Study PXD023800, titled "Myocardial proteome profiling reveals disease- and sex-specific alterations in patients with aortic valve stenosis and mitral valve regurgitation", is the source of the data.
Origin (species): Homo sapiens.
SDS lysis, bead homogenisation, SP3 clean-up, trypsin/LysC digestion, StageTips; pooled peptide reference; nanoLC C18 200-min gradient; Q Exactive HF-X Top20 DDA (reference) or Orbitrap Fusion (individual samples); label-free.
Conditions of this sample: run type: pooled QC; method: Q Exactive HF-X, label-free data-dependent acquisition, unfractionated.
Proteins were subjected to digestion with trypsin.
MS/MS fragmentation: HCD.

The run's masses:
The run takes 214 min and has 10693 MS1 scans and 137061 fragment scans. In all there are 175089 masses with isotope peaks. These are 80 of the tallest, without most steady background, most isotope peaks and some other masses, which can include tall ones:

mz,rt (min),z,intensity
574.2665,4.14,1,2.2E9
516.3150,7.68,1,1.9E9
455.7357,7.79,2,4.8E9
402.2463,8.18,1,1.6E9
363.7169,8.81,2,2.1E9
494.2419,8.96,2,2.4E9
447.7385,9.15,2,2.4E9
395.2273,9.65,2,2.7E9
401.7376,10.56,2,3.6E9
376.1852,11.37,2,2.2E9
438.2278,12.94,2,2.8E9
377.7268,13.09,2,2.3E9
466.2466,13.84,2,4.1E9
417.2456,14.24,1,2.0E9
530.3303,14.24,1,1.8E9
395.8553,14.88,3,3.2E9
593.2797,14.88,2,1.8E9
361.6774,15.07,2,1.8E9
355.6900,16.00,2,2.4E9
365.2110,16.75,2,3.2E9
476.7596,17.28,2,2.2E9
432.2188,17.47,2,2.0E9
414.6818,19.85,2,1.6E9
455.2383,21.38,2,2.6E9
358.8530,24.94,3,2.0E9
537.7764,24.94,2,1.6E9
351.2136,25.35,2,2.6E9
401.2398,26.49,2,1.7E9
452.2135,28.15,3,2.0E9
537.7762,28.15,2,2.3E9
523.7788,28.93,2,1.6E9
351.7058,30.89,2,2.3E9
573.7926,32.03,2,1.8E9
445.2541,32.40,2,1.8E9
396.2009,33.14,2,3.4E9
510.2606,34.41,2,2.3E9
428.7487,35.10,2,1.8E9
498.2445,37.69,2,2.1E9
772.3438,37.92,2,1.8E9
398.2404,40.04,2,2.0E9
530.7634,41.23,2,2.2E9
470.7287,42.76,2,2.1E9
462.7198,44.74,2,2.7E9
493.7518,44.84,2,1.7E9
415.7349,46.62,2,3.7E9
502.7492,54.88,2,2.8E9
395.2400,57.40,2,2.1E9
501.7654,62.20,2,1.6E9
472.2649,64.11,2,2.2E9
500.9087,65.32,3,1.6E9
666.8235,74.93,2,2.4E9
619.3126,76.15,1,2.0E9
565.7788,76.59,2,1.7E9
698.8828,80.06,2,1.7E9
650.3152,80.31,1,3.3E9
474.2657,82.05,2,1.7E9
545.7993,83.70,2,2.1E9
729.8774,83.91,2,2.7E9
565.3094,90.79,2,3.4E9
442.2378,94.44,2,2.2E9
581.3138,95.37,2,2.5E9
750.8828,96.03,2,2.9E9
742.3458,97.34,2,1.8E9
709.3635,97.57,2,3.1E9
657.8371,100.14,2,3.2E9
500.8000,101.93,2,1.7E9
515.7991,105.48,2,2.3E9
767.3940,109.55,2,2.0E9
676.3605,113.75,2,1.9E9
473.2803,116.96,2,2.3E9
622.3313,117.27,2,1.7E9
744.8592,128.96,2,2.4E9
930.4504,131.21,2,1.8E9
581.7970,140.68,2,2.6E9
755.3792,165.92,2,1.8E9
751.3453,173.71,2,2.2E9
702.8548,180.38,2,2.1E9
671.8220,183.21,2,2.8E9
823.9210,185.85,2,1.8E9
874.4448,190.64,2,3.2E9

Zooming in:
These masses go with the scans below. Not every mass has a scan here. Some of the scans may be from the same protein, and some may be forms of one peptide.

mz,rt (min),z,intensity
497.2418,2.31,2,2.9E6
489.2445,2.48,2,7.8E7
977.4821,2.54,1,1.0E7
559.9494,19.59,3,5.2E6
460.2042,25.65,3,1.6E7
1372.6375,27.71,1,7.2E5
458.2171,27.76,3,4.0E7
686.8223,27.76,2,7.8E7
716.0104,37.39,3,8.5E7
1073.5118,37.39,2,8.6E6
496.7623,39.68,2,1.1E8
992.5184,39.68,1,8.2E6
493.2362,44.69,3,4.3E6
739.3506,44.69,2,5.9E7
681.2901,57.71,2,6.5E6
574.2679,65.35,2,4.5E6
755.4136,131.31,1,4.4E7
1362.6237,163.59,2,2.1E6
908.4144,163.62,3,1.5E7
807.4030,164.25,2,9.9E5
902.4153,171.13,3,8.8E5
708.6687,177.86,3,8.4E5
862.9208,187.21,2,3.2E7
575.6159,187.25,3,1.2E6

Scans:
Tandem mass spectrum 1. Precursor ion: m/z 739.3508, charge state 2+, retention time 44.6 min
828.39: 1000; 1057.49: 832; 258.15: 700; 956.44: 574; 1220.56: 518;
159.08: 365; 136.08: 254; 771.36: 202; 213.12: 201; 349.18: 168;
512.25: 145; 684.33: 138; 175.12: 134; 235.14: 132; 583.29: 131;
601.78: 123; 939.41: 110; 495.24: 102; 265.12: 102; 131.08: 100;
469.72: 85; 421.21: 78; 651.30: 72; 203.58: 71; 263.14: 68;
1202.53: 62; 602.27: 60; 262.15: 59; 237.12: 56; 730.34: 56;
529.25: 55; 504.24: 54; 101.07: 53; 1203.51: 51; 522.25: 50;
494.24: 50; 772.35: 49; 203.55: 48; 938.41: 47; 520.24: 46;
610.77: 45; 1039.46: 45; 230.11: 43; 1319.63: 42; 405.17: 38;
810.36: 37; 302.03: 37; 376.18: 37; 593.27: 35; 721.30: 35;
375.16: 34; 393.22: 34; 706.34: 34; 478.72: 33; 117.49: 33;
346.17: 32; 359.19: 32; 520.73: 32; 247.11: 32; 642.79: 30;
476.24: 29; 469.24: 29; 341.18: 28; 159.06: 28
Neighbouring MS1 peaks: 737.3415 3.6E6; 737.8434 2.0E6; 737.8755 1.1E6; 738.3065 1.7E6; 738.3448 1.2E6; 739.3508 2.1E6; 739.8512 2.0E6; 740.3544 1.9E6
Proposed peptides:
- SAVYTQGSTAYSSR [99%]
Source protein: Myomesin-1 (MYOM1, P52179)
Identified fragments:
828.39: 1000 = y_8; 1057.49: 832 = y_10; 258.15: 700 = b_3; 956.44: 574 = y_9; 1220.56: 518 = y_11;
159.08: 365 = b_2; 136.08: 254 = Y immonium; 771.36: 202 = y_7; 213.12: 201 = n/a; 349.18: 168 = y_3;
512.25: 145 = y_4; 684.33: 138 = y_6; 175.12: 134 = y_1; 235.14: 132 = internal VY-CO; 583.29: 131 = y_5;
601.78: 123 = y_11-H2O++; 939.41: 110 = y_9-NH3; 495.24: 102 = n/a; 265.12: 102 = internal YT; 131.08: 100 = a_2;
469.72: 85 = y_9-H2O++; 421.21: 78 = b_4; 651.30: 72 = n/a; 203.58: 71 = n/a; 263.14: 68 = internal VY;
1202.53: 62 = y_11-H2O; 602.27: 60 = y_11-NH3++; 262.15: 59 = y_2; 237.12: 56 = internal YT-CO; 730.34: 56 = parent-H2O++;
529.25: 55 = y_10++; 504.24: 54 = b_5-H2O; 101.07: 53 = Q immonium; 1203.51: 51 = n/a; 522.25: 50 = b_5;
494.24: 50 = y_4-H2O; 772.35: 49 = n/a; 203.55: 48 = n/a; 938.41: 47 = n/a; 520.24: 46 = y_10-H2O++;
610.77: 45 = y_11++; 1039.46: 45 = n/a; 230.11: 43 = internal TQ; 1319.63: 42 = y_12; 405.17: 38 = n/a;
810.36: 37 = y_8-H2O; 302.03: 37 = n/a; 376.18: 37 = n/a; 593.27: 35 = n/a; 721.30: 35 = n/a;
375.16: 34 = n/a; 393.22: 34 = n/a; 706.34: 34 = n/a; 478.72: 33 = y_9++; 117.49: 33 = n/a;
346.17: 32 = n/a; 359.19: 32 = n/a; 520.73: 32 = y_10-NH3++; 247.11: 32 = internal YT-H2O; 642.79: 30 = n/a;
476.24: 29 = n/a; 469.24: 29 = n/a; 341.18: 28 = n/a; 159.06: 28 = n/a

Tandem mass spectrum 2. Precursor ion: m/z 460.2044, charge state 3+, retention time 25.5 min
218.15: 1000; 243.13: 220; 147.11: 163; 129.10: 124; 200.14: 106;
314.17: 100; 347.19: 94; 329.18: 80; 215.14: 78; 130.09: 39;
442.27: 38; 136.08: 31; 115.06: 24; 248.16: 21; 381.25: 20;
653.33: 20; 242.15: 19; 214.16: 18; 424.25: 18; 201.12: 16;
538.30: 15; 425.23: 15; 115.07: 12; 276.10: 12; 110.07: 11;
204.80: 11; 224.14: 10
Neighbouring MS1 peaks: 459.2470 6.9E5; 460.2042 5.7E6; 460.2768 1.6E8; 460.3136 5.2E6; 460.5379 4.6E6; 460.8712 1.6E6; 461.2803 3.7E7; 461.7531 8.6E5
Proposed peptides:
- C(+57.02)HQHYDLSYR [60%]
Source protein: Myomesin-1 (MYOM1, P52179), if the peptide is right
Identified fragments:
218.15: 1000 = n/a; 243.13: 220 = n/a; 147.11: 163 = n/a; 129.10: 124 = n/a; 200.14: 106 = n/a;
314.17: 100 = n/a; 347.19: 94 = n/a; 329.18: 80 = n/a; 215.14: 78 = n/a; 130.09: 39 = n/a;
442.27: 38 = n/a; 136.08: 31 = Y immonium; 115.06: 24 = n/a; 248.16: 21 = n/a; 381.25: 20 = n/a;
653.33: 20 = y_5; 242.15: 19 = n/a; 214.16: 18 = n/a; 424.25: 18 = n/a; 201.12: 16 = n/a;
538.30: 15 = y_4; 425.23: 15 = n/a; 115.07: 12 = n/a; 276.10: 12 = n/a; 110.07: 11 = H immonium;
204.80: 11 = n/a; 224.14: 10 = n/a

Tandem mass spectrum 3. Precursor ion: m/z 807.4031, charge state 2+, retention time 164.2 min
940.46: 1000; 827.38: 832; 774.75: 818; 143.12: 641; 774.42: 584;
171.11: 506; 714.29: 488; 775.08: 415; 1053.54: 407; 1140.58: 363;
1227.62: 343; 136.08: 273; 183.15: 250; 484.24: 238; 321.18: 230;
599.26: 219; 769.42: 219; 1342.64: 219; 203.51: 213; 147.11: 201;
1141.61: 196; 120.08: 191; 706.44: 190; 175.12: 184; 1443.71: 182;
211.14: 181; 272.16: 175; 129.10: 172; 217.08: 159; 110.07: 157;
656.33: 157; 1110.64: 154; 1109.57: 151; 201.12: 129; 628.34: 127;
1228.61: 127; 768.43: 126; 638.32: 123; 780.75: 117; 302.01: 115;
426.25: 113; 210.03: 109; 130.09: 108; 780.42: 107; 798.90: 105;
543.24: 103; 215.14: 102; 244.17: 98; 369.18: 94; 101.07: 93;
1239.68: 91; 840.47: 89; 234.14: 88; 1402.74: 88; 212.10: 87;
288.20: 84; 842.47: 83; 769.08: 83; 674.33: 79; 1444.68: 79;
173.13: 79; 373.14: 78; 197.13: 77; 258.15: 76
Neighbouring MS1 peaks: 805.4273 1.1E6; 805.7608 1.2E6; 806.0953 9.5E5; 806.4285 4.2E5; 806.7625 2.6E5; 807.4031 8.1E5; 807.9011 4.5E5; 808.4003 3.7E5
Proposed peptides:
- GLTDSSLLLDDYSSK [99%]
Source protein: Myomesin-1 (MYOM1, P52179)
Identified fragments:
940.46: 1000 = y_8; 827.38: 832 = y_7; 774.75: 818 = n/a; 143.12: 641 = a_2; 774.42: 584 = n/a;
171.11: 506 = b_2; 714.29: 488 = y_6; 775.08: 415 = n/a; 1053.54: 407 = y_9; 1140.58: 363 = y_10;
1227.62: 343 = y_11; 136.08: 273 = Y immonium; 183.15: 250 = n/a; 484.24: 238 = y_4; 321.18: 230 = y_3;
599.26: 219 = y_5; 769.42: 219 = b_8-H2O; 1342.64: 219 = y_12; 203.51: 213 = n/a; 147.11: 201 = y_1;
1141.61: 196 = n/a; 120.08: 191 = n/a; 706.44: 190 = n/a; 175.12: 184 = n/a; 1443.71: 182 = y_13;
211.14: 181 = n/a; 272.16: 175 = b_3; 129.10: 172 = y_1-H2O; 217.08: 159 = internal TD; 110.07: 157 = n/a;
656.33: 157 = b_7-H2O; 1110.64: 154 = n/a; 1109.57: 151 = n/a; 201.12: 129 = internal SL; 628.34: 127 = n/a;
1228.61: 127 = n/a; 768.43: 126 = n/a; 638.32: 123 = n/a; 780.75: 117 = n/a; 302.01: 115 = n/a;
426.25: 113 = n/a; 210.03: 109 = n/a; 130.09: 108 = y_1-NH3; 780.42: 107 = n/a; 798.90: 105 = parent-NH3++;
543.24: 103 = b_6-H2O; 215.14: 102 = internal LT; 244.17: 98 = a_3; 369.18: 94 = b_4-H2O; 101.07: 93 = n/a;
1239.68: 91 = n/a; 840.47: 89 = n/a; 234.14: 88 = y_2; 1402.74: 88 = n/a; 212.10: 87 = n/a;
288.20: 84 = n/a; 842.47: 83 = n/a; 769.08: 83 = n/a; 674.33: 79 = b_7; 1444.68: 79 = n/a;
173.13: 79 = internal SL-CO; 373.14: 78 = n/a; 197.13: 77 = internal LT-H2O; 258.15: 76 = n/a

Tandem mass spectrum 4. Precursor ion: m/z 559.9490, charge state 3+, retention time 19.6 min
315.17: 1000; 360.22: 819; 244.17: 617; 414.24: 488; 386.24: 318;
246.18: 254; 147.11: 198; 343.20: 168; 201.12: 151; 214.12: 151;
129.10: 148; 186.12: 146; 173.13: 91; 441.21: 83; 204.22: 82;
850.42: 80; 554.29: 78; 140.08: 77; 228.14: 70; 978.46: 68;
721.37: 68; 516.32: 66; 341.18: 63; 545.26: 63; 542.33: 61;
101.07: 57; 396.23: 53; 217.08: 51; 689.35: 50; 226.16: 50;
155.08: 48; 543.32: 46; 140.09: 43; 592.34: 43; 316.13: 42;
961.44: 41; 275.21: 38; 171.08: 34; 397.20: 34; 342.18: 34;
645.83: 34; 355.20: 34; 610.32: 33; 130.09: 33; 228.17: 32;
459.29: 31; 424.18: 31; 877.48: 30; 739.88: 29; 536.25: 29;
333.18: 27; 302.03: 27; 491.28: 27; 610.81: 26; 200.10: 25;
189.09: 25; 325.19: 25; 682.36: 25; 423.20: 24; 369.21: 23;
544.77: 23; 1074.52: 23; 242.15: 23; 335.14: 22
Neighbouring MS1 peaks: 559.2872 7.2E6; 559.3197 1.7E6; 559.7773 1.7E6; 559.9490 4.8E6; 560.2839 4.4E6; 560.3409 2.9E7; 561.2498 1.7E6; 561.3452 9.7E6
Proposed peptides:
- QATSALQQEETSEKK [99%]
Source protein: Myomesin-1 (MYOM1, P52179)
Identified fragments:
315.17: 1000 = n/a; 360.22: 819 = n/a; 244.17: 617 = n/a; 414.24: 488 = n/a; 386.24: 318 = y_3-H2O;
246.18: 254 = n/a; 147.11: 198 = y_1; 343.20: 168 = n/a; 201.12: 151 = n/a; 214.12: 151 = n/a;
129.10: 148 = y_1-H2O; 186.12: 146 = n/a; 173.13: 91 = n/a; 441.21: 83 = b_5-H2O; 204.22: 82 = n/a;
850.42: 80 = y_7; 554.29: 78 = b_6-H2O; 140.08: 77 = n/a; 228.14: 70 = n/a; 978.46: 68 = y_8;
721.37: 68 = y_6; 516.32: 66 = n/a; 341.18: 63 = n/a; 545.26: 63 = y_9-NH3++; 542.33: 61 = n/a;
101.07: 57 = a_1; 396.23: 53 = n/a; 217.08: 51 = n/a; 689.35: 50 = y_12++; 226.16: 50 = n/a;
155.08: 48 = n/a; 543.32: 46 = n/a; 140.09: 43 = n/a; 592.34: 43 = y_5; 316.13: 42 = n/a;
961.44: 41 = y_8-NH3; 275.21: 38 = y_2; 171.08: 34 = n/a; 397.20: 34 = n/a; 342.18: 34 = n/a;
645.83: 34 = y_11++; 355.20: 34 = n/a; 610.32: 33 = y_10++; 130.09: 33 = y_1-NH3; 228.17: 32 = n/a;
459.29: 31 = n/a; 424.18: 31 = n/a; 877.48: 30 = n/a; 739.88: 29 = y_13++; 536.25: 29 = n/a;
333.18: 27 = n/a; 302.03: 27 = n/a; 491.28: 27 = y_4; 610.81: 26 = n/a; 200.10: 25 = b_2;
189.09: 25 = n/a; 325.19: 25 = n/a; 682.36: 25 = b_7-H2O; 423.20: 24 = n/a; 369.21: 23 = n/a;
544.77: 23 = y_9-H2O++; 1074.52: 23 = n/a; 242.15: 23 = n/a; 335.14: 22 = n/a

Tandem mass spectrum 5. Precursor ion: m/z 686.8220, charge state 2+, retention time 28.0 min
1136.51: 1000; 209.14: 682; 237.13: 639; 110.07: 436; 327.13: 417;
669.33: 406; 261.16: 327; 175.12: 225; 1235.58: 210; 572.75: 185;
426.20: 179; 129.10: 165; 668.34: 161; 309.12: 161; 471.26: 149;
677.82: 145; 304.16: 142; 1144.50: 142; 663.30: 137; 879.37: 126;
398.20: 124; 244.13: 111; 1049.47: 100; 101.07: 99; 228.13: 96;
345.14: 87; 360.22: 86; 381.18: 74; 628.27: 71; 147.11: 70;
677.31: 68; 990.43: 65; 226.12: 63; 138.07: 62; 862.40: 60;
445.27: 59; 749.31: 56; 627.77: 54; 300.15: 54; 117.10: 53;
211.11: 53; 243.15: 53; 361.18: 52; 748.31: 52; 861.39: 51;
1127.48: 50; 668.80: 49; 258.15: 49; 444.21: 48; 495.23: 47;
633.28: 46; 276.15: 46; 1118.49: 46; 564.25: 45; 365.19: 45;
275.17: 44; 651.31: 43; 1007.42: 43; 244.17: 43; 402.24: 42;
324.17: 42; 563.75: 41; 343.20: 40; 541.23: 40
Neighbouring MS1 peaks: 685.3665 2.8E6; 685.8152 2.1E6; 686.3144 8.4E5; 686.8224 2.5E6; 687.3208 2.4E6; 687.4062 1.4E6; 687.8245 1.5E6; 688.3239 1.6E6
Proposed peptides:
- HVSGITDTEEER [99%]
Source protein: Myomesin-1 (MYOM1, P52179)
Identified fragments:
1136.51: 1000 = y_10; 209.14: 682 = a_2; 237.13: 639 = b_2; 110.07: 436 = H immonium; 327.13: 417 = n/a;
669.33: 406 = n/a; 261.16: 327 = n/a; 175.12: 225 = y_1; 1235.58: 210 = y_11; 572.75: 185 = n/a;
426.20: 179 = n/a; 129.10: 165 = n/a; 668.34: 161 = n/a; 309.12: 161 = n/a; 471.26: 149 = n/a;
677.82: 145 = parent-H2O++; 304.16: 142 = y_2; 1144.50: 142 = n/a; 663.30: 137 = y_5; 879.37: 126 = y_7;
398.20: 124 = n/a; 244.13: 111 = internal VSG; 1049.47: 100 = y_9; 101.07: 99 = n/a; 228.13: 96 = n/a;
345.14: 87 = n/a; 360.22: 86 = n/a; 381.18: 74 = n/a; 628.27: 71 = n/a; 147.11: 70 = n/a;
677.31: 68 = n/a; 990.43: 65 = n/a; 226.12: 63 = internal VSG-H2O; 138.07: 62 = n/a; 862.40: 60 = n/a;
445.27: 59 = n/a; 749.31: 56 = n/a; 627.77: 54 = n/a; 300.15: 54 = n/a; 117.10: 53 = n/a;
211.11: 53 = n/a; 243.15: 53 = n/a; 361.18: 52 = n/a; 748.31: 52 = n/a; 861.39: 51 = n/a;
1127.48: 50 = n/a; 668.80: 49 = n/a; 258.15: 49 = internal SGI; 444.21: 48 = n/a; 495.23: 47 = n/a;
633.28: 46 = n/a; 276.15: 46 = n/a; 1118.49: 46 = y_10-H2O; 564.25: 45 = n/a; 365.19: 45 = n/a;
275.17: 44 = n/a; 651.31: 43 = n/a; 1007.42: 43 = n/a; 244.17: 43 = n/a; 402.24: 42 = n/a;
324.17: 42 = b_3; 563.75: 41 = n/a; 343.20: 40 = n/a; 541.23: 40 = n/a

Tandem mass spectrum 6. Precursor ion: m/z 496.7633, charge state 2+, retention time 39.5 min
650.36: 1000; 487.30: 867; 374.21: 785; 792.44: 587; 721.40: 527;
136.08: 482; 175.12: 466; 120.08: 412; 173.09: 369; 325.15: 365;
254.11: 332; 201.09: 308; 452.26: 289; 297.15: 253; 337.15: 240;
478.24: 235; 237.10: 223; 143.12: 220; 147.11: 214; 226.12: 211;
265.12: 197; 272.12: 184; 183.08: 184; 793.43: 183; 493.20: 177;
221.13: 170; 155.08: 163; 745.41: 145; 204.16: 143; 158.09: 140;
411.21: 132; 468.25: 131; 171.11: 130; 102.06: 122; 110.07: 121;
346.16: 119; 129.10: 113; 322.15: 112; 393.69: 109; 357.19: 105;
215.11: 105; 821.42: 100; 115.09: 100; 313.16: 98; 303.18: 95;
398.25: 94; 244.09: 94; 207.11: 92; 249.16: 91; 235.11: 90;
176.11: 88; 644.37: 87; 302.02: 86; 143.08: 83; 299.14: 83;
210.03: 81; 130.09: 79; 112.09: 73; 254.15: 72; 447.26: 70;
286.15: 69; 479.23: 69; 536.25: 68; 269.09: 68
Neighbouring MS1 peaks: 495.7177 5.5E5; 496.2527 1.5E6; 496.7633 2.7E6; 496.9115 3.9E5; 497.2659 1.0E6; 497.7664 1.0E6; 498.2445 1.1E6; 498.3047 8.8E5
Proposed peptides:
- EAAAYIAQR [99%]
Source protein: Myomesin-1 (MYOM1, P52179)
Identified fragments:
650.36: 1000 = y_5; 487.30: 867 = y_4; 374.21: 785 = y_3; 792.44: 587 = y_7; 721.40: 527 = y_6;
136.08: 482 = Y immonium; 175.12: 466 = y_1; 120.08: 412 = n/a; 173.09: 369 = a_2; 325.15: 365 = b_4-H2O;
254.11: 332 = b_3-H2O; 201.09: 308 = b_2; 452.26: 289 = n/a; 297.15: 253 = n/a; 337.15: 240 = n/a;
478.24: 235 = n/a; 237.10: 223 = n/a; 143.12: 220 = n/a; 147.11: 214 = n/a; 226.12: 211 = n/a;
265.12: 197 = n/a; 272.12: 184 = b_3; 183.08: 184 = b_2-H2O; 793.43: 183 = n/a; 493.20: 177 = n/a;
221.13: 170 = n/a; 155.08: 163 = n/a; 745.41: 145 = n/a; 204.16: 143 = n/a; 158.09: 140 = y_1-NH3;
411.21: 132 = n/a; 468.25: 131 = n/a; 171.11: 130 = n/a; 102.06: 122 = a_1; 110.07: 121 = n/a;
346.16: 119 = n/a; 129.10: 113 = n/a; 322.15: 112 = n/a; 393.69: 109 = n/a; 357.19: 105 = y_3-NH3;
215.11: 105 = n/a; 821.42: 100 = n/a; 115.09: 100 = internal AA-CO; 313.16: 98 = n/a; 303.18: 95 = y_2;
398.25: 94 = n/a; 244.09: 94 = n/a; 207.11: 92 = internal AY-CO; 249.16: 91 = n/a; 235.11: 90 = internal AY;
176.11: 88 = n/a; 644.37: 87 = n/a; 302.02: 86 = n/a; 143.08: 83 = internal AA; 299.14: 83 = n/a;
210.03: 81 = n/a; 130.09: 79 = n/a; 112.09: 73 = R-NH3 immonium; 254.15: 72 = n/a; 447.26: 70 = n/a;
286.15: 69 = y_2-NH3; 479.23: 69 = n/a; 536.25: 68 = n/a; 269.09: 68 = n/a

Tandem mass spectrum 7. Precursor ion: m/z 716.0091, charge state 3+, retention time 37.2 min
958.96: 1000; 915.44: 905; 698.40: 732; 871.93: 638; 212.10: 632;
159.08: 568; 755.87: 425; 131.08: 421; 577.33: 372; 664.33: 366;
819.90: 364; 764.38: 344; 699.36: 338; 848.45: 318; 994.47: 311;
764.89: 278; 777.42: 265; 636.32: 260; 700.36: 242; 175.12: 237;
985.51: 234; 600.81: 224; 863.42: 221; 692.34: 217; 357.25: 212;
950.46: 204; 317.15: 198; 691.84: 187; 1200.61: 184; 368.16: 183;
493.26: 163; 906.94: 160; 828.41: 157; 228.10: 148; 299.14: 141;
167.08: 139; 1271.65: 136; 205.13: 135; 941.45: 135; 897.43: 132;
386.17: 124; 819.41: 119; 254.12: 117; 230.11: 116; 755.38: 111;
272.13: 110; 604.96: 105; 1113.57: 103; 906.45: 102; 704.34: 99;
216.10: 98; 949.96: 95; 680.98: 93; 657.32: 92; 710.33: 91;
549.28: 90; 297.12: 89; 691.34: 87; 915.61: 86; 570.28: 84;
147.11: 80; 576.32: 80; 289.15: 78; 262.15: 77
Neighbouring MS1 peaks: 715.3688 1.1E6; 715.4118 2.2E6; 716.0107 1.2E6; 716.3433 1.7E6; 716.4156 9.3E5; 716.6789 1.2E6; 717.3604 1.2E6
Proposed peptides:
- ASASSSQQQASQHALSSEVSR [99%]
Source protein: Myomesin-1 (MYOM1, P52179)
Identified fragments:
958.96: 1000 = y_18++; 915.44: 905 = y_17++; 698.40: 732 = n/a; 871.93: 638 = y_16++; 212.10: 632 = b_3-H2O;
159.08: 568 = b_2; 755.87: 425 = y_14-NH3++; 131.08: 421 = a_2; 577.33: 372 = n/a; 664.33: 366 = y_6;
819.90: 364 = y_15-NH3++; 764.38: 344 = y_14++; 699.36: 338 = n/a; 848.45: 318 = y_8; 994.47: 311 = y_19++;
764.89: 278 = n/a; 777.42: 265 = y_7; 636.32: 260 = y_12++; 700.36: 242 = y_13++; 175.12: 237 = y_1;
985.51: 234 = y_9; 600.81: 224 = y_11++; 863.42: 221 = y_16-NH3++; 692.34: 217 = y_13-NH3++ isotope; 357.25: 212 = n/a;
950.46: 204 = y_18-NH3++; 317.15: 198 = b_4; 691.84: 187 = y_13-NH3++; 1200.61: 184 = y_11; 368.16: 183 = n/a;
493.26: 163 = y_9++; 906.94: 160 = y_17-NH3++; 828.41: 157 = y_15++; 228.10: 148 = n/a; 299.14: 141 = b_4-H2O;
167.08: 139 = n/a; 1271.65: 136 = y_12; 205.13: 135 = n/a; 941.45: 135 = n/a; 897.43: 132 = n/a;
386.17: 124 = b_5-H2O; 819.41: 119 = y_15-H2O++; 254.12: 117 = n/a; 230.11: 116 = b_3; 755.38: 111 = y_14-H2O++;
272.13: 110 = n/a; 604.96: 105 = n/a; 1113.57: 103 = y_10; 906.45: 102 = y_17-H2O++; 704.34: 99 = n/a;
216.10: 98 = internal SQ; 949.96: 95 = y_18-H2O++; 680.98: 93 = n/a; 657.32: 92 = n/a; 710.33: 91 = parent-NH3+++;
549.28: 90 = n/a; 297.12: 89 = n/a; 691.34: 87 = y_13-H2O++; 915.61: 86 = n/a; 570.28: 84 = n/a;
147.11: 80 = n/a; 576.32: 80 = n/a; 289.15: 78 = y_5++; 262.15: 77 = y_2

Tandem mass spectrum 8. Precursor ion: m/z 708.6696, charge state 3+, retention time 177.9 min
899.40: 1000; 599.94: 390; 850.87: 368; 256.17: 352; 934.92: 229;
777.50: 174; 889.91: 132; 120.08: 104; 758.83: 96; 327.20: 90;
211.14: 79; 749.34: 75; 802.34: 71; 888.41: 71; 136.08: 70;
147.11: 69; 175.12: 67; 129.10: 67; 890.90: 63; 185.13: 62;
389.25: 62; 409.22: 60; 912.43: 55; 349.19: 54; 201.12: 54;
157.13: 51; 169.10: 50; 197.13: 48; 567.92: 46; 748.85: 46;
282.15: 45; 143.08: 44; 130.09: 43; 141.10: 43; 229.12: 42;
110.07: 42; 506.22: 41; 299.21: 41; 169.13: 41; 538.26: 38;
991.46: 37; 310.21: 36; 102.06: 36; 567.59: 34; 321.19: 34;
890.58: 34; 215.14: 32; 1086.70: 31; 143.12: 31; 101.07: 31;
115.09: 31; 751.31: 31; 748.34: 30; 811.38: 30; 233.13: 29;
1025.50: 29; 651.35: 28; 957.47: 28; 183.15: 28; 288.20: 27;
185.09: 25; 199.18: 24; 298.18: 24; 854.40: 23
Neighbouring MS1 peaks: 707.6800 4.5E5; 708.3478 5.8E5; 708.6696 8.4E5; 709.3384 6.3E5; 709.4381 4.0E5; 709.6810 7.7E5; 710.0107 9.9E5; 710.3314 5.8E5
Proposed peptides:
- AAIAPPSPPC(+57.02)DITC(+57.02)LESFR plus a sodium ion in place of a proton (+21.982 Da), site not determined [90%]
Source protein: a variant or close relative of Myomesin-1 (MYOM1, P52179)
Identified fragments:
899.40: 1000 = y_15++; 599.94: 390 = n/a; 850.87: 368 = y_14++; 256.17: 352 = b_3; 934.92: 229 = y_16++;
777.50: 174 = n/a; 889.91: 132 = n/a; 120.08: 104 = F immonium; 758.83: 96 = y_12++; 327.20: 90 = b_4;
211.14: 79 = n/a; 749.34: 75 = n/a; 802.34: 71 = y_13++; 888.41: 71 = n/a; 136.08: 70 = n/a;
147.11: 69 = n/a; 175.12: 67 = y_1; 129.10: 67 = n/a; 890.90: 63 = y_15-NH3++; 185.13: 62 = internal AI;
389.25: 62 = n/a; 409.22: 60 = y_3; 912.43: 55 = y_7; 349.19: 54 = n/a; 201.12: 54 = n/a;
157.13: 51 = internal AI-CO; 169.10: 50 = internal AP; 197.13: 48 = internal IT-H2O; 567.92: 46 = n/a; 748.85: 46 = n/a;
282.15: 45 = internal PPS; 143.08: 44 = b_2; 130.09: 43 = n/a; 141.10: 43 = internal AP-CO; 229.12: 42 = n/a;
110.07: 42 = n/a; 506.22: 41 = n/a; 299.21: 41 = a_4; 169.13: 41 = n/a; 538.26: 38 = y_4;
991.46: 37 = y_17++; 310.21: 36 = n/a; 102.06: 36 = E immonium; 567.59: 34 = n/a; 321.19: 34 = n/a;
890.58: 34 = n/a; 215.14: 32 = internal IT; 1086.70: 31 = n/a; 143.12: 31 = n/a; 101.07: 31 = n/a;
115.09: 31 = a_2; 751.31: 31 = n/a; 748.34: 30 = n/a; 811.38: 30 = y_6; 233.13: 29 = n/a;
1025.50: 29 = n/a; 651.35: 28 = y_5; 957.47: 28 = n/a; 183.15: 28 = n/a; 288.20: 27 = n/a;
185.09: 25 = internal PS; 199.18: 24 = n/a; 298.18: 24 = n/a; 854.40: 23 = n/a

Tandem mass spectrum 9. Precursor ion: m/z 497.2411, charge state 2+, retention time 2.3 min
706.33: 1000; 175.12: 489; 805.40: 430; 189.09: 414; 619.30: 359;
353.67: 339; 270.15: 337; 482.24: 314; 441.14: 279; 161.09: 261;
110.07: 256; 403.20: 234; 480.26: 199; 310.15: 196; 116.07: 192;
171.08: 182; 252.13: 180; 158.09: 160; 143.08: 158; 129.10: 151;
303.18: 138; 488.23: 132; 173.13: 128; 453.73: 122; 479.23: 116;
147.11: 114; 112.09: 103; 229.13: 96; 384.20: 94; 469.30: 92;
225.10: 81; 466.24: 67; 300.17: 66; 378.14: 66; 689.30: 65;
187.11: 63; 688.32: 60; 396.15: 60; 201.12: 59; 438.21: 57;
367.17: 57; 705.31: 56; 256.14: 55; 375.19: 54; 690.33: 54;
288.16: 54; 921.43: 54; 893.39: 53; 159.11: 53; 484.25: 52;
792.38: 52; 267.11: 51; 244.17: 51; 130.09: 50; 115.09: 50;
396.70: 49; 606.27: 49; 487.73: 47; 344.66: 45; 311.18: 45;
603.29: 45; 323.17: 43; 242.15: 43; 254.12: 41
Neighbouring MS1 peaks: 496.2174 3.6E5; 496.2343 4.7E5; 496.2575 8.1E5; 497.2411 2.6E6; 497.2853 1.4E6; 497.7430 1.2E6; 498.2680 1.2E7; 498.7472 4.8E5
Proposed peptides:
- STVSH(+15.99)YQR [65%]
Source protein: Myomesin-1 (MYOM1, P52179), if the peptide is right
Identified fragments:
706.33: 1000 = y_5; 175.12: 489 = y_1; 805.40: 430 = y_6; 189.09: 414 = b_2; 619.30: 359 = y_4;
353.67: 339 = y_5++; 270.15: 337 = b_3-H2O; 482.24: 314 = n/a; 441.14: 279 = n/a; 161.09: 261 = a_2;
110.07: 256 = H immonium; 403.20: 234 = y_6++; 480.26: 199 = n/a; 310.15: 196 = y_4++; 116.07: 192 = n/a;
171.08: 182 = b_2-H2O; 252.13: 180 = n/a; 158.09: 160 = y_1-NH3; 143.08: 158 = n/a; 129.10: 151 = n/a;
303.18: 138 = y_2; 488.23: 132 = parent-H2O++; 173.13: 128 = internal TV-CO; 453.73: 122 = y_7++; 479.23: 116 = n/a;
147.11: 114 = n/a; 112.09: 103 = R-NH3 immonium; 229.13: 96 = n/a; 384.20: 94 = n/a; 469.30: 92 = n/a;
225.10: 81 = n/a; 466.24: 67 = y_3; 300.17: 66 = n/a; 378.14: 66 = n/a; 689.30: 65 = y_5-NH3;
187.11: 63 = internal VS; 688.32: 60 = y_5-H2O; 396.15: 60 = n/a; 201.12: 59 = internal TV; 438.21: 57 = n/a;
367.17: 57 = n/a; 705.31: 56 = n/a; 256.14: 55 = n/a; 375.19: 54 = b_4; 690.33: 54 = n/a;
288.16: 54 = b_3; 921.43: 54 = n/a; 893.39: 53 = n/a; 159.11: 53 = internal VS-CO; 484.25: 52 = n/a;
792.38: 52 = n/a; 267.11: 51 = n/a; 244.17: 51 = n/a; 130.09: 50 = n/a; 115.09: 50 = n/a;
396.70: 49 = n/a; 606.27: 49 = n/a; 487.73: 47 = n/a; 344.66: 45 = y_5-H2O++; 311.18: 45 = n/a;
603.29: 45 = n/a; 323.17: 43 = n/a; 242.15: 43 = n/a; 254.12: 41 = n/a

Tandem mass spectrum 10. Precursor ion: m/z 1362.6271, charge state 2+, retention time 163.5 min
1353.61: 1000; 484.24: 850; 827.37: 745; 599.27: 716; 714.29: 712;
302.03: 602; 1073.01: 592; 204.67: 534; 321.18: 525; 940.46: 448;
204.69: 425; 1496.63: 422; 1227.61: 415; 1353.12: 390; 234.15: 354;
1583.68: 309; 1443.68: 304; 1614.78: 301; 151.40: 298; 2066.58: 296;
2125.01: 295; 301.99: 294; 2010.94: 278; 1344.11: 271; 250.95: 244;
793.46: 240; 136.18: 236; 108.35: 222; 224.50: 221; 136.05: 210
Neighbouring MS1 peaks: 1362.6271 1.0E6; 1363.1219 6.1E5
Proposed peptides:
- AASAYDYGSSHGLTDSSLLLDDYSSK via the M+1 peak [90%]
Source protein: Myomesin-1 (MYOM1, P52179)
Identified fragments:
1353.61: 1000 = parent-NH3++; 484.24: 850 = y_4; 827.37: 745 = y_7; 599.27: 716 = y_5; 714.29: 712 = y_6;
302.03: 602 = n/a; 1073.01: 592 = y_20++; 204.67: 534 = n/a; 321.18: 525 = y_3; 940.46: 448 = y_8;
204.69: 425 = n/a; 1496.63: 422 = b_15; 1227.61: 415 = y_11; 1353.12: 390 = parent-H2O++; 234.15: 354 = y_2;
1583.68: 309 = b_16; 1443.68: 304 = y_13; 1614.78: 301 = n/a; 151.40: 298 = n/a; 2066.58: 296 = n/a;
2125.01: 295 = n/a; 301.99: 294 = n/a; 2010.94: 278 = n/a; 1344.11: 271 = n/a; 250.95: 244 = n/a;
793.46: 240 = n/a; 136.18: 236 = n/a; 108.35: 222 = n/a; 224.50: 221 = n/a; 136.05: 210 = n/a

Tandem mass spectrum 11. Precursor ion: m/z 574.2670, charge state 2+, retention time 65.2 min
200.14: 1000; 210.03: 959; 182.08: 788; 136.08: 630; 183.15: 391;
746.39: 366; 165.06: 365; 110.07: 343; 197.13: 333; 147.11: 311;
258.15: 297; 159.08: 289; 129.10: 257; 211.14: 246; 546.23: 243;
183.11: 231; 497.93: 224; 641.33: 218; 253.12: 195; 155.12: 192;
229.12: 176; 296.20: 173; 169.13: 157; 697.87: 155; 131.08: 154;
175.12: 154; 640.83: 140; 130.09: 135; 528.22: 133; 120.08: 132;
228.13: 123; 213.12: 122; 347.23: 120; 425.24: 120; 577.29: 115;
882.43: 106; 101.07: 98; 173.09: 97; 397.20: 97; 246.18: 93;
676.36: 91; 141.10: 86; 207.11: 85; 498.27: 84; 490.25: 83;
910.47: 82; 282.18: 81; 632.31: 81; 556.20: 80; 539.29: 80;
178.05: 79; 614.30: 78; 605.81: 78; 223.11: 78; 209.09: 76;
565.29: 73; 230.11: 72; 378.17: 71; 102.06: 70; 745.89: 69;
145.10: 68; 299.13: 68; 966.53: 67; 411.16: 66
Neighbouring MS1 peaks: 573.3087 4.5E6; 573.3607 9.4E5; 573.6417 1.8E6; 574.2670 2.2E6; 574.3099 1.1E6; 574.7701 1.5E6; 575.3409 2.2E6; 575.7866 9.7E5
Against scan 1, this peptide measures about 330.17 Da lighter. Recurring here: scan 1's b_2 and b_3. Moved by the same mass: scan 1's y_4 to 182.08 (y_1 here), y_5 to 253.12 (y_2 here).
Proposed peptides:
- SAVYTQGSTAY [60%]
Source protein: Myomesin-1 (MYOM1, P52179), if the peptide is right
Identified fragments:
200.14: 1000 = n/a; 210.03: 959 = n/a; 182.08: 788 = y_1; 136.08: 630 = Y immonium; 183.15: 391 = n/a;
746.39: 366 = n/a; 165.06: 365 = n/a; 110.07: 343 = n/a; 197.13: 333 = n/a; 147.11: 311 = n/a;
258.15: 297 = b_3; 159.08: 289 = b_2; 129.10: 257 = n/a; 211.14: 246 = n/a; 546.23: 243 = n/a;
183.11: 231 = n/a; 497.93: 224 = n/a; 641.33: 218 = n/a; 253.12: 195 = y_2; 155.12: 192 = n/a;
229.12: 176 = n/a; 296.20: 173 = n/a; 169.13: 157 = n/a; 697.87: 155 = n/a; 131.08: 154 = a_2;
175.12: 154 = n/a; 640.83: 140 = n/a; 130.09: 135 = n/a; 528.22: 133 = n/a; 120.08: 132 = n/a;
228.13: 123 = n/a; 213.12: 122 = n/a; 347.23: 120 = n/a; 425.24: 120 = n/a; 577.29: 115 = n/a;
882.43: 106 = n/a; 101.07: 98 = Q immonium; 173.09: 97 = n/a; 397.20: 97 = n/a; 246.18: 93 = n/a;
676.36: 91 = n/a; 141.10: 86 = n/a; 207.11: 85 = n/a; 498.27: 84 = n/a; 490.25: 83 = n/a;
910.47: 82 = n/a; 282.18: 81 = n/a; 632.31: 81 = b_6-H2O; 556.20: 80 = n/a; 539.29: 80 = n/a;
178.05: 79 = n/a; 614.30: 78 = n/a; 605.81: 78 = n/a; 223.11: 78 = n/a; 209.09: 76 = n/a;
565.29: 73 = n/a; 230.11: 72 = n/a; 378.17: 71 = n/a; 102.06: 70 = n/a; 745.89: 69 = n/a;
145.10: 68 = n/a; 299.13: 68 = n/a; 966.53: 67 = n/a; 411.16: 66 = n/a

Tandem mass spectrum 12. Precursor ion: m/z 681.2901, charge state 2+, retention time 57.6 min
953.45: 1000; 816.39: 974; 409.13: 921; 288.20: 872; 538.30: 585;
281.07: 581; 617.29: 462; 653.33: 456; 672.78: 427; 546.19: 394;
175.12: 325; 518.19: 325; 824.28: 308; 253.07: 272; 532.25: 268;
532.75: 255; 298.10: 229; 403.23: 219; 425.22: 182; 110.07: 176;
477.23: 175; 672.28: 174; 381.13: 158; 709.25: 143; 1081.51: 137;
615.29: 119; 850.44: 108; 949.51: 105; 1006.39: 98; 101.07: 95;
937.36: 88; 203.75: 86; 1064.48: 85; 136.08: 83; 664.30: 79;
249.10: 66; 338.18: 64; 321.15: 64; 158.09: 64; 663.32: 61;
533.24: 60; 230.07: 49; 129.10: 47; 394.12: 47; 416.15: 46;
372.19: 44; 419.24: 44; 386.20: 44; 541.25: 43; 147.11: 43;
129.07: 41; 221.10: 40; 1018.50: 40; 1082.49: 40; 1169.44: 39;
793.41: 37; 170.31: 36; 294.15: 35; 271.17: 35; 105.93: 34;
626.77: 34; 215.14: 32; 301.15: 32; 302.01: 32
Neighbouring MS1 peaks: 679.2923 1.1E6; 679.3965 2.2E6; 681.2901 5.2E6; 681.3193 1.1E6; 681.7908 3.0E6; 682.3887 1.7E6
Proposed peptides:
- C(+39.99)HQHYDLSYR [75%]
Source protein: Myomesin-1 (MYOM1, P52179), if the peptide is right
Identified fragments:
953.45: 1000 = y_7; 816.39: 974 = y_6; 409.13: 921 = b_3; 288.20: 872 = n/a; 538.30: 585 = y_4;
281.07: 581 = b_2; 617.29: 462 = n/a; 653.33: 456 = y_5; 672.78: 427 = parent-NH3++; 546.19: 394 = b_4;
175.12: 325 = y_1; 518.19: 325 = a_4; 824.28: 308 = b_6; 253.07: 272 = a_2; 532.25: 268 = y_8-H2O++;
532.75: 255 = y_8-NH3++; 298.10: 229 = n/a; 403.23: 219 = n/a; 425.22: 182 = y_3; 110.07: 176 = H immonium;
477.23: 175 = y_7++; 672.28: 174 = parent-H2O++; 381.13: 158 = a_3; 709.25: 143 = b_5; 1081.51: 137 = y_8;
615.29: 119 = n/a; 850.44: 108 = n/a; 949.51: 105 = n/a; 1006.39: 98 = b_8-H2O; 101.07: 95 = Q immonium;
937.36: 88 = b_7; 203.75: 86 = n/a; 1064.48: 85 = y_8-NH3; 136.08: 83 = Y immonium; 664.30: 79 = n/a;
249.10: 66 = n/a; 338.18: 64 = y_2; 321.15: 64 = y_2-NH3; 158.09: 64 = y_1-NH3; 663.32: 61 = n/a;
533.24: 60 = n/a; 230.07: 49 = n/a; 129.10: 47 = n/a; 394.12: 47 = n/a; 416.15: 46 = n/a;
372.19: 44 = n/a; 419.24: 44 = n/a; 386.20: 44 = n/a; 541.25: 43 = n/a; 147.11: 43 = n/a;
129.07: 41 = n/a; 221.10: 40 = n/a; 1018.50: 40 = n/a; 1082.49: 40 = n/a; 1169.44: 39 = b_9-H2O;
793.41: 37 = n/a; 170.31: 36 = n/a; 294.15: 35 = n/a; 271.17: 35 = n/a; 105.93: 34 = n/a;
626.77: 34 = n/a; 215.14: 32 = n/a; 301.15: 32 = n/a; 302.01: 32 = n/a

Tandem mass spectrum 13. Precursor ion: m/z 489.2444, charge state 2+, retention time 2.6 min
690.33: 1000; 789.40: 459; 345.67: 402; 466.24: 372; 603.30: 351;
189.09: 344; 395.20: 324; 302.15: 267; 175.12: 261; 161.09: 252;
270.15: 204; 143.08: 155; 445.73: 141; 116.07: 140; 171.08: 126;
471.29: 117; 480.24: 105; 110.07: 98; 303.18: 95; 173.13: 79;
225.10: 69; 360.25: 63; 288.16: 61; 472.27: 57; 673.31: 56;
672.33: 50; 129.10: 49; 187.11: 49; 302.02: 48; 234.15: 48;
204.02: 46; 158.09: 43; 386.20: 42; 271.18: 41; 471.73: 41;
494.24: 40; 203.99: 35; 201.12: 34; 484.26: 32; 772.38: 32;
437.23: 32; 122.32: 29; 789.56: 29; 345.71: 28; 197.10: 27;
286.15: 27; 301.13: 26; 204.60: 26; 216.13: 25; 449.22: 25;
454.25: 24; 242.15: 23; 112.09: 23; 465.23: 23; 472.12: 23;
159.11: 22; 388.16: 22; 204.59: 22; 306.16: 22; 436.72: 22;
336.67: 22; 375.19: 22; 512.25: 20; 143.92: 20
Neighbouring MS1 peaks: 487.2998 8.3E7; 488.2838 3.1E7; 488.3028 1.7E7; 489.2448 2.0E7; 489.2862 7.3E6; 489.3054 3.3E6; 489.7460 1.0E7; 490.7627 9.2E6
Proposed peptides:
- STVSHYQR [99%]
Source protein: Myomesin-1 (MYOM1, P52179)
Identified fragments:
690.33: 1000 = y_5; 789.40: 459 = y_6; 345.67: 402 = y_5++; 466.24: 372 = y_3; 603.30: 351 = y_4;
189.09: 344 = b_2; 395.20: 324 = y_6++; 302.15: 267 = y_4++; 175.12: 261 = y_1; 161.09: 252 = a_2;
270.15: 204 = b_3-H2O; 143.08: 155 = n/a; 445.73: 141 = y_7++; 116.07: 140 = n/a; 171.08: 126 = b_2-H2O;
471.29: 117 = n/a; 480.24: 105 = parent-H2O++; 110.07: 98 = H immonium; 303.18: 95 = y_2; 173.13: 79 = internal TV-CO;
225.10: 69 = internal SH; 360.25: 63 = n/a; 288.16: 61 = b_3; 472.27: 57 = n/a; 673.31: 56 = n/a;
672.33: 50 = n/a; 129.10: 49 = n/a; 187.11: 49 = internal VS; 302.02: 48 = n/a; 234.15: 48 = n/a;
204.02: 46 = n/a; 158.09: 43 = y_1-NH3; 386.20: 42 = y_6-H2O++; 271.18: 41 = n/a; 471.73: 41 = n/a;
494.24: 40 = b_5-H2O; 203.99: 35 = n/a; 201.12: 34 = internal TV; 484.26: 32 = n/a; 772.38: 32 = y_6-NH3;
437.23: 32 = n/a; 122.32: 29 = n/a; 789.56: 29 = n/a; 345.71: 28 = n/a; 197.10: 27 = internal SH-CO;
286.15: 27 = y_2-NH3; 301.13: 26 = internal HY; 204.60: 26 = n/a; 216.13: 25 = n/a; 449.22: 25 = y_3-NH3;
454.25: 24 = n/a; 242.15: 23 = n/a; 112.09: 23 = R-NH3 immonium; 465.23: 23 = n/a; 472.12: 23 = n/a;
159.11: 22 = internal VS-CO; 388.16: 22 = internal SHY; 204.59: 22 = n/a; 306.16: 22 = n/a; 436.72: 22 = y_7-H2O++;
336.67: 22 = y_5-H2O++; 375.19: 22 = b_4; 512.25: 20 = b_5; 143.92: 20 = n/a

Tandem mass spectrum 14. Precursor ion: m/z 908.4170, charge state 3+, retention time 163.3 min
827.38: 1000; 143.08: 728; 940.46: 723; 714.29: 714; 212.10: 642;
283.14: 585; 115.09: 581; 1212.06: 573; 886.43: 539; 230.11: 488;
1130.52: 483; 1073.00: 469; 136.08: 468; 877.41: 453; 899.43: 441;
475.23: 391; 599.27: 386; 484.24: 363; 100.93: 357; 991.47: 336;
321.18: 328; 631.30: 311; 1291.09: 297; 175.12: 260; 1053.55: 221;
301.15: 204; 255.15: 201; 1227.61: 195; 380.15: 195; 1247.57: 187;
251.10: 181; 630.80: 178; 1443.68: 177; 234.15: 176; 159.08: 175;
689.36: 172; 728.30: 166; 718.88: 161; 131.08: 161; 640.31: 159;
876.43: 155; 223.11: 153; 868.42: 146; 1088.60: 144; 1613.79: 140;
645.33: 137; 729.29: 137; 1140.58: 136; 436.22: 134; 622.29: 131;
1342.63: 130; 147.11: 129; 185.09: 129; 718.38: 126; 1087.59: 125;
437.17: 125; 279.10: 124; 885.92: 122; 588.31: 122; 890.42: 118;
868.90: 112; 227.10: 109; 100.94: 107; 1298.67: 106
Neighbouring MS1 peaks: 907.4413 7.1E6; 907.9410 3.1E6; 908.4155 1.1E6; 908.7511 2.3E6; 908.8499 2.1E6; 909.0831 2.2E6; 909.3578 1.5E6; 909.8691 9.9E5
Against scan 3, the neutral mass is about 1109.44 Da heavier. Recurring here: scan 3's y_6, y_7, y_8, y_9, y_10, y_11, y_12 and y_13.
Proposed peptides:
- AASAYDYGSSHGLTDSSLLLDDYSSK [99%]
Source protein: Myomesin-1 (MYOM1, P52179)
Identified fragments:
827.38: 1000 = y_7; 143.08: 728 = b_2; 940.46: 723 = y_8; 714.29: 714 = y_6; 212.10: 642 = b_3-H2O;
283.14: 585 = b_4-H2O; 115.09: 581 = a_2; 1212.06: 573 = y_22++; 886.43: 539 = n/a; 230.11: 488 = b_3;
1130.52: 483 = y_21++; 1073.00: 469 = y_20++; 136.08: 468 = Y immonium; 877.41: 453 = n/a; 899.43: 441 = n/a;
475.23: 391 = n/a; 599.27: 386 = y_5; 484.24: 363 = y_4; 100.93: 357 = n/a; 991.47: 336 = y_19++;
321.18: 328 = y_3; 631.30: 311 = n/a; 1291.09: 297 = y_24++; 175.12: 260 = n/a; 1053.55: 221 = y_9;
301.15: 204 = b_4; 255.15: 201 = n/a; 1227.61: 195 = y_11; 380.15: 195 = n/a; 1247.57: 187 = y_23++;
251.10: 181 = internal YS; 630.80: 178 = n/a; 1443.68: 177 = y_13; 234.15: 176 = y_2; 159.08: 175 = internal AS;
689.36: 172 = n/a; 728.30: 166 = n/a; 718.88: 161 = n/a; 131.08: 161 = internal AS-CO; 640.31: 159 = n/a;
876.43: 155 = n/a; 223.11: 153 = internal YS-CO; 868.42: 146 = n/a; 1088.60: 144 = n/a; 1613.79: 140 = y_15;
645.33: 137 = n/a; 729.29: 137 = n/a; 1140.58: 136 = y_10; 436.22: 134 = n/a; 622.29: 131 = n/a;
1342.63: 130 = y_12; 147.11: 129 = y_1; 185.09: 129 = n/a; 718.38: 126 = n/a; 1087.59: 125 = n/a;
437.17: 125 = internal SAYD; 279.10: 124 = internal YD; 885.92: 122 = n/a; 588.31: 122 = n/a; 890.42: 118 = n/a;
868.90: 112 = n/a; 227.10: 109 = n/a; 100.94: 107 = n/a; 1298.67: 106 = n/a

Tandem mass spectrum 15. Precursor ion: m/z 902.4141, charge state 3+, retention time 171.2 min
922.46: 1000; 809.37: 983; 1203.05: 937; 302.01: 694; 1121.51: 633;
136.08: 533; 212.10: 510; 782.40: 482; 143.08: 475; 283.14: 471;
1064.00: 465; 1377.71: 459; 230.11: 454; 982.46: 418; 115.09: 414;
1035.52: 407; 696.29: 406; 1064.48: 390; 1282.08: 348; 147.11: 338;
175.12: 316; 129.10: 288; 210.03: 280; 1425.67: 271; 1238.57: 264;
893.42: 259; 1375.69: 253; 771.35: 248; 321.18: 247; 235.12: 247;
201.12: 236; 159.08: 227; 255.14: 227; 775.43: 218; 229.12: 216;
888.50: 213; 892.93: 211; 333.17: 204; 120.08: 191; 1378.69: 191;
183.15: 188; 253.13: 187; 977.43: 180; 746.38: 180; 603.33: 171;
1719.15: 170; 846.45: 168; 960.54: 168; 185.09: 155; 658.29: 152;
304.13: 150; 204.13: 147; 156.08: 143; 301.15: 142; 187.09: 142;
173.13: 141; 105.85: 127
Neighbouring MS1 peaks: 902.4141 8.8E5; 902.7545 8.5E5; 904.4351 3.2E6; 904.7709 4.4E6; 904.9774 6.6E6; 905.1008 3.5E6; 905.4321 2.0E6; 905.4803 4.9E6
Proposed peptides:
- AASAYDYGSSHGLTDSSLLLD(-18.01)DYSSK [40%]
- AASAYDYGSSHGLTDSSLLLDD(-18.01)YSSK [40%]
The fragments leave the site open.
Source protein: Myomesin-1 (MYOM1, P52179)
Identified fragments under the best match:
922.46: 1000 = y_8; 809.37: 983 = y_7; 1203.05: 937 = y_22++; 302.01: 694 = n/a; 1121.51: 633 = y_21++;
136.08: 533 = Y immonium; 212.10: 510 = b_3-H2O; 782.40: 482 = n/a; 143.08: 475 = b_2; 283.14: 471 = b_4-H2O;
1064.00: 465 = y_20++; 1377.71: 459 = n/a; 230.11: 454 = b_3; 982.46: 418 = y_19++; 115.09: 414 = a_2;
1035.52: 407 = y_9; 696.29: 406 = y_6; 1064.48: 390 = n/a; 1282.08: 348 = y_24++; 147.11: 338 = y_1;
175.12: 316 = n/a; 129.10: 288 = y_1-H2O; 210.03: 280 = n/a; 1425.67: 271 = y_13; 1238.57: 264 = y_23++;
893.42: 259 = n/a; 1375.69: 253 = n/a; 771.35: 248 = n/a; 321.18: 247 = y_3; 235.12: 247 = n/a;
201.12: 236 = internal SL; 159.08: 227 = internal AS; 255.14: 227 = n/a; 775.43: 218 = n/a; 229.12: 216 = n/a;
888.50: 213 = n/a; 892.93: 211 = n/a; 333.17: 204 = n/a; 120.08: 191 = n/a; 1378.69: 191 = n/a;
183.15: 188 = n/a; 253.13: 187 = n/a; 977.43: 180 = n/a; 746.38: 180 = n/a; 603.33: 171 = n/a;
1719.15: 170 = n/a; 846.45: 168 = n/a; 960.54: 168 = n/a; 185.09: 155 = n/a; 658.29: 152 = n/a;
304.13: 150 = n/a; 204.13: 147 = n/a; 156.08: 143 = n/a; 301.15: 142 = b_4; 187.09: 142 = n/a;
173.13: 141 = internal SL-CO; 105.85: 127 = n/a

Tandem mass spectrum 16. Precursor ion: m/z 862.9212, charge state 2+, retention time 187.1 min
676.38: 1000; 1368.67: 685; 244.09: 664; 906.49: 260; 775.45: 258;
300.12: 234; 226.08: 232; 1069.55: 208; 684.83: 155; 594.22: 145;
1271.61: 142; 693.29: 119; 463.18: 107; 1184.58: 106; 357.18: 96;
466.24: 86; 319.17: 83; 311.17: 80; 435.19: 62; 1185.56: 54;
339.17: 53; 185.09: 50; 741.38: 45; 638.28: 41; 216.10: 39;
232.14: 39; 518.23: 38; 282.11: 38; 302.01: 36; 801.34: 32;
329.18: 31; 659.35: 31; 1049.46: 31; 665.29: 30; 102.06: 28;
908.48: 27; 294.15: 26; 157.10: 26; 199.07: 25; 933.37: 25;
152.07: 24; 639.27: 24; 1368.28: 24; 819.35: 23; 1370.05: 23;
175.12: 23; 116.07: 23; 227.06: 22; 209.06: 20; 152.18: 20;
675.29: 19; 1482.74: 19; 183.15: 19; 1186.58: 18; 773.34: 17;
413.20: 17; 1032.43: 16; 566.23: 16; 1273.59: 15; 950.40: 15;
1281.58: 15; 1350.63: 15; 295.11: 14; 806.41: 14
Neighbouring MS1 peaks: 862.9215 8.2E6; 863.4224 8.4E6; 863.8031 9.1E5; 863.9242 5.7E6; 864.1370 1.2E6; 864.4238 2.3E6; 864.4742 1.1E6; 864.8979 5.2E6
Proposed peptides:
- ENLPSDYMVPIFSGR [99%]
Source protein: Myomesin-1 (MYOM1, P52179)
Identified fragments:
676.38: 1000 = y_6; 1368.67: 685 = y_12; 244.09: 664 = b_2; 906.49: 260 = y_8; 775.45: 258 = y_7;
300.12: 234 = internal PSD; 226.08: 232 = b_2-H2O; 1069.55: 208 = y_9; 684.83: 155 = y_12++; 594.22: 145 = internal PSDYM;
1271.61: 142 = y_11; 693.29: 119 = internal PSDYMV; 463.18: 107 = internal PSDY; 1184.58: 106 = y_10; 357.18: 96 = b_3;
466.24: 86 = y_4; 319.17: 83 = y_3; 311.17: 80 = n/a; 435.19: 62 = n/a; 1185.56: 54 = n/a;
339.17: 53 = b_3-H2O; 185.09: 50 = internal PS; 741.38: 45 = y_13++; 638.28: 41 = b_6-H2O; 216.10: 39 = a_2;
232.14: 39 = y_2; 518.23: 38 = n/a; 282.11: 38 = internal PSD-H2O; 302.01: 36 = n/a; 801.34: 32 = b_7-H2O;
329.18: 31 = a_3; 659.35: 31 = y_6-NH3; 1049.46: 31 = b_9; 665.29: 30 = n/a; 102.06: 28 = a_1;
908.48: 27 = n/a; 294.15: 26 = n/a; 157.10: 26 = internal PS-CO; 199.07: 25 = n/a; 933.37: 25 = b_8-NH3;
152.07: 24 = n/a; 639.27: 24 = n/a; 1368.28: 24 = n/a; 819.35: 23 = b_7; 1370.05: 23 = n/a;
175.12: 23 = y_1; 116.07: 23 = n/a; 227.06: 22 = b_2-NH3; 209.06: 20 = n/a; 152.18: 20 = n/a;
675.29: 19 = n/a; 1482.74: 19 = n/a; 183.15: 19 = n/a; 1186.58: 18 = n/a; 773.34: 17 = n/a;
413.20: 17 = internal LPSD; 1032.43: 16 = b_9-NH3; 566.23: 16 = n/a; 1273.59: 15 = n/a; 950.40: 15 = b_8;
1281.58: 15 = n/a; 1350.63: 15 = n/a; 295.11: 14 = internal YM; 806.41: 14 = n/a

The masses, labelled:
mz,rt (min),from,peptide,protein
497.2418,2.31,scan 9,STVSH(+15.99)YQR (uncertain),"MYOM1, if the peptide is right"
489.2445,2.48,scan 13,STVSHYQR,MYOM1
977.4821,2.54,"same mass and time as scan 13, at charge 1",STVSHYQR,MYOM1
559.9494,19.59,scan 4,QATSALQQEETSEKK,MYOM1
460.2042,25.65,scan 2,C(+57.02)HQHYDLSYR (uncertain),"MYOM1, if the peptide is right"
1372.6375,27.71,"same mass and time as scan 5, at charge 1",HVSGITDTEEER,MYOM1
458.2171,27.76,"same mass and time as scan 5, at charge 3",HVSGITDTEEER,MYOM1
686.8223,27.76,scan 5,HVSGITDTEEER,MYOM1
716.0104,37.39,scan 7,ASASSSQQQASQHALSSEVSR,MYOM1
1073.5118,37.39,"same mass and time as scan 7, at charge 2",ASASSSQQQASQHALSSEVSR,MYOM1
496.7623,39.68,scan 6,EAAAYIAQR,MYOM1
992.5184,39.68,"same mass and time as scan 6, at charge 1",EAAAYIAQR,MYOM1
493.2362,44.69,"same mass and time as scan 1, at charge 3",SAVYTQGSTAYSSR,MYOM1
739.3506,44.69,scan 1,SAVYTQGSTAYSSR,MYOM1
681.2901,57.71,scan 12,C(+39.99)HQHYDLSYR (uncertain),"MYOM1, if the peptide is right"
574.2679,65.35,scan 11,SAVYTQGSTAY (uncertain),"MYOM1, if the peptide is right"
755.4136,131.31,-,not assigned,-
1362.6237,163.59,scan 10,AASAYDYGSSHGLTDSSLLLDDYSSK via the M+1 peak,MYOM1
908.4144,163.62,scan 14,AASAYDYGSSHGLTDSSLLLDDYSSK,MYOM1
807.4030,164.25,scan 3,GLTDSSLLLDDYSSK,MYOM1
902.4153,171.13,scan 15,AASAYDYGSSHGLTDSSLLLD(-18.01)DYSSK (site uncertain),MYOM1
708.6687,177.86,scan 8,AAIAPPSPPC(+57.02)DITC(+57.02)LESFR + a sodium ion in place of a proton (+21.982 Da) (site open),a variant or close relative of MYOM1
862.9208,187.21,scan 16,ENLPSDYMVPIFSGR,MYOM1
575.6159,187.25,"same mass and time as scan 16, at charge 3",ENLPSDYMVPIFSGR,MYOM1

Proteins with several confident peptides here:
- Scans 1, 3, 4, 5, 6, 7, 8, 10, 13, 14, 15 and 16: 10 peptides of Myomesin-1 (MYOM1, P52179) or of its close relatives. Scans 2, 9, 11 and 12 may belong here too.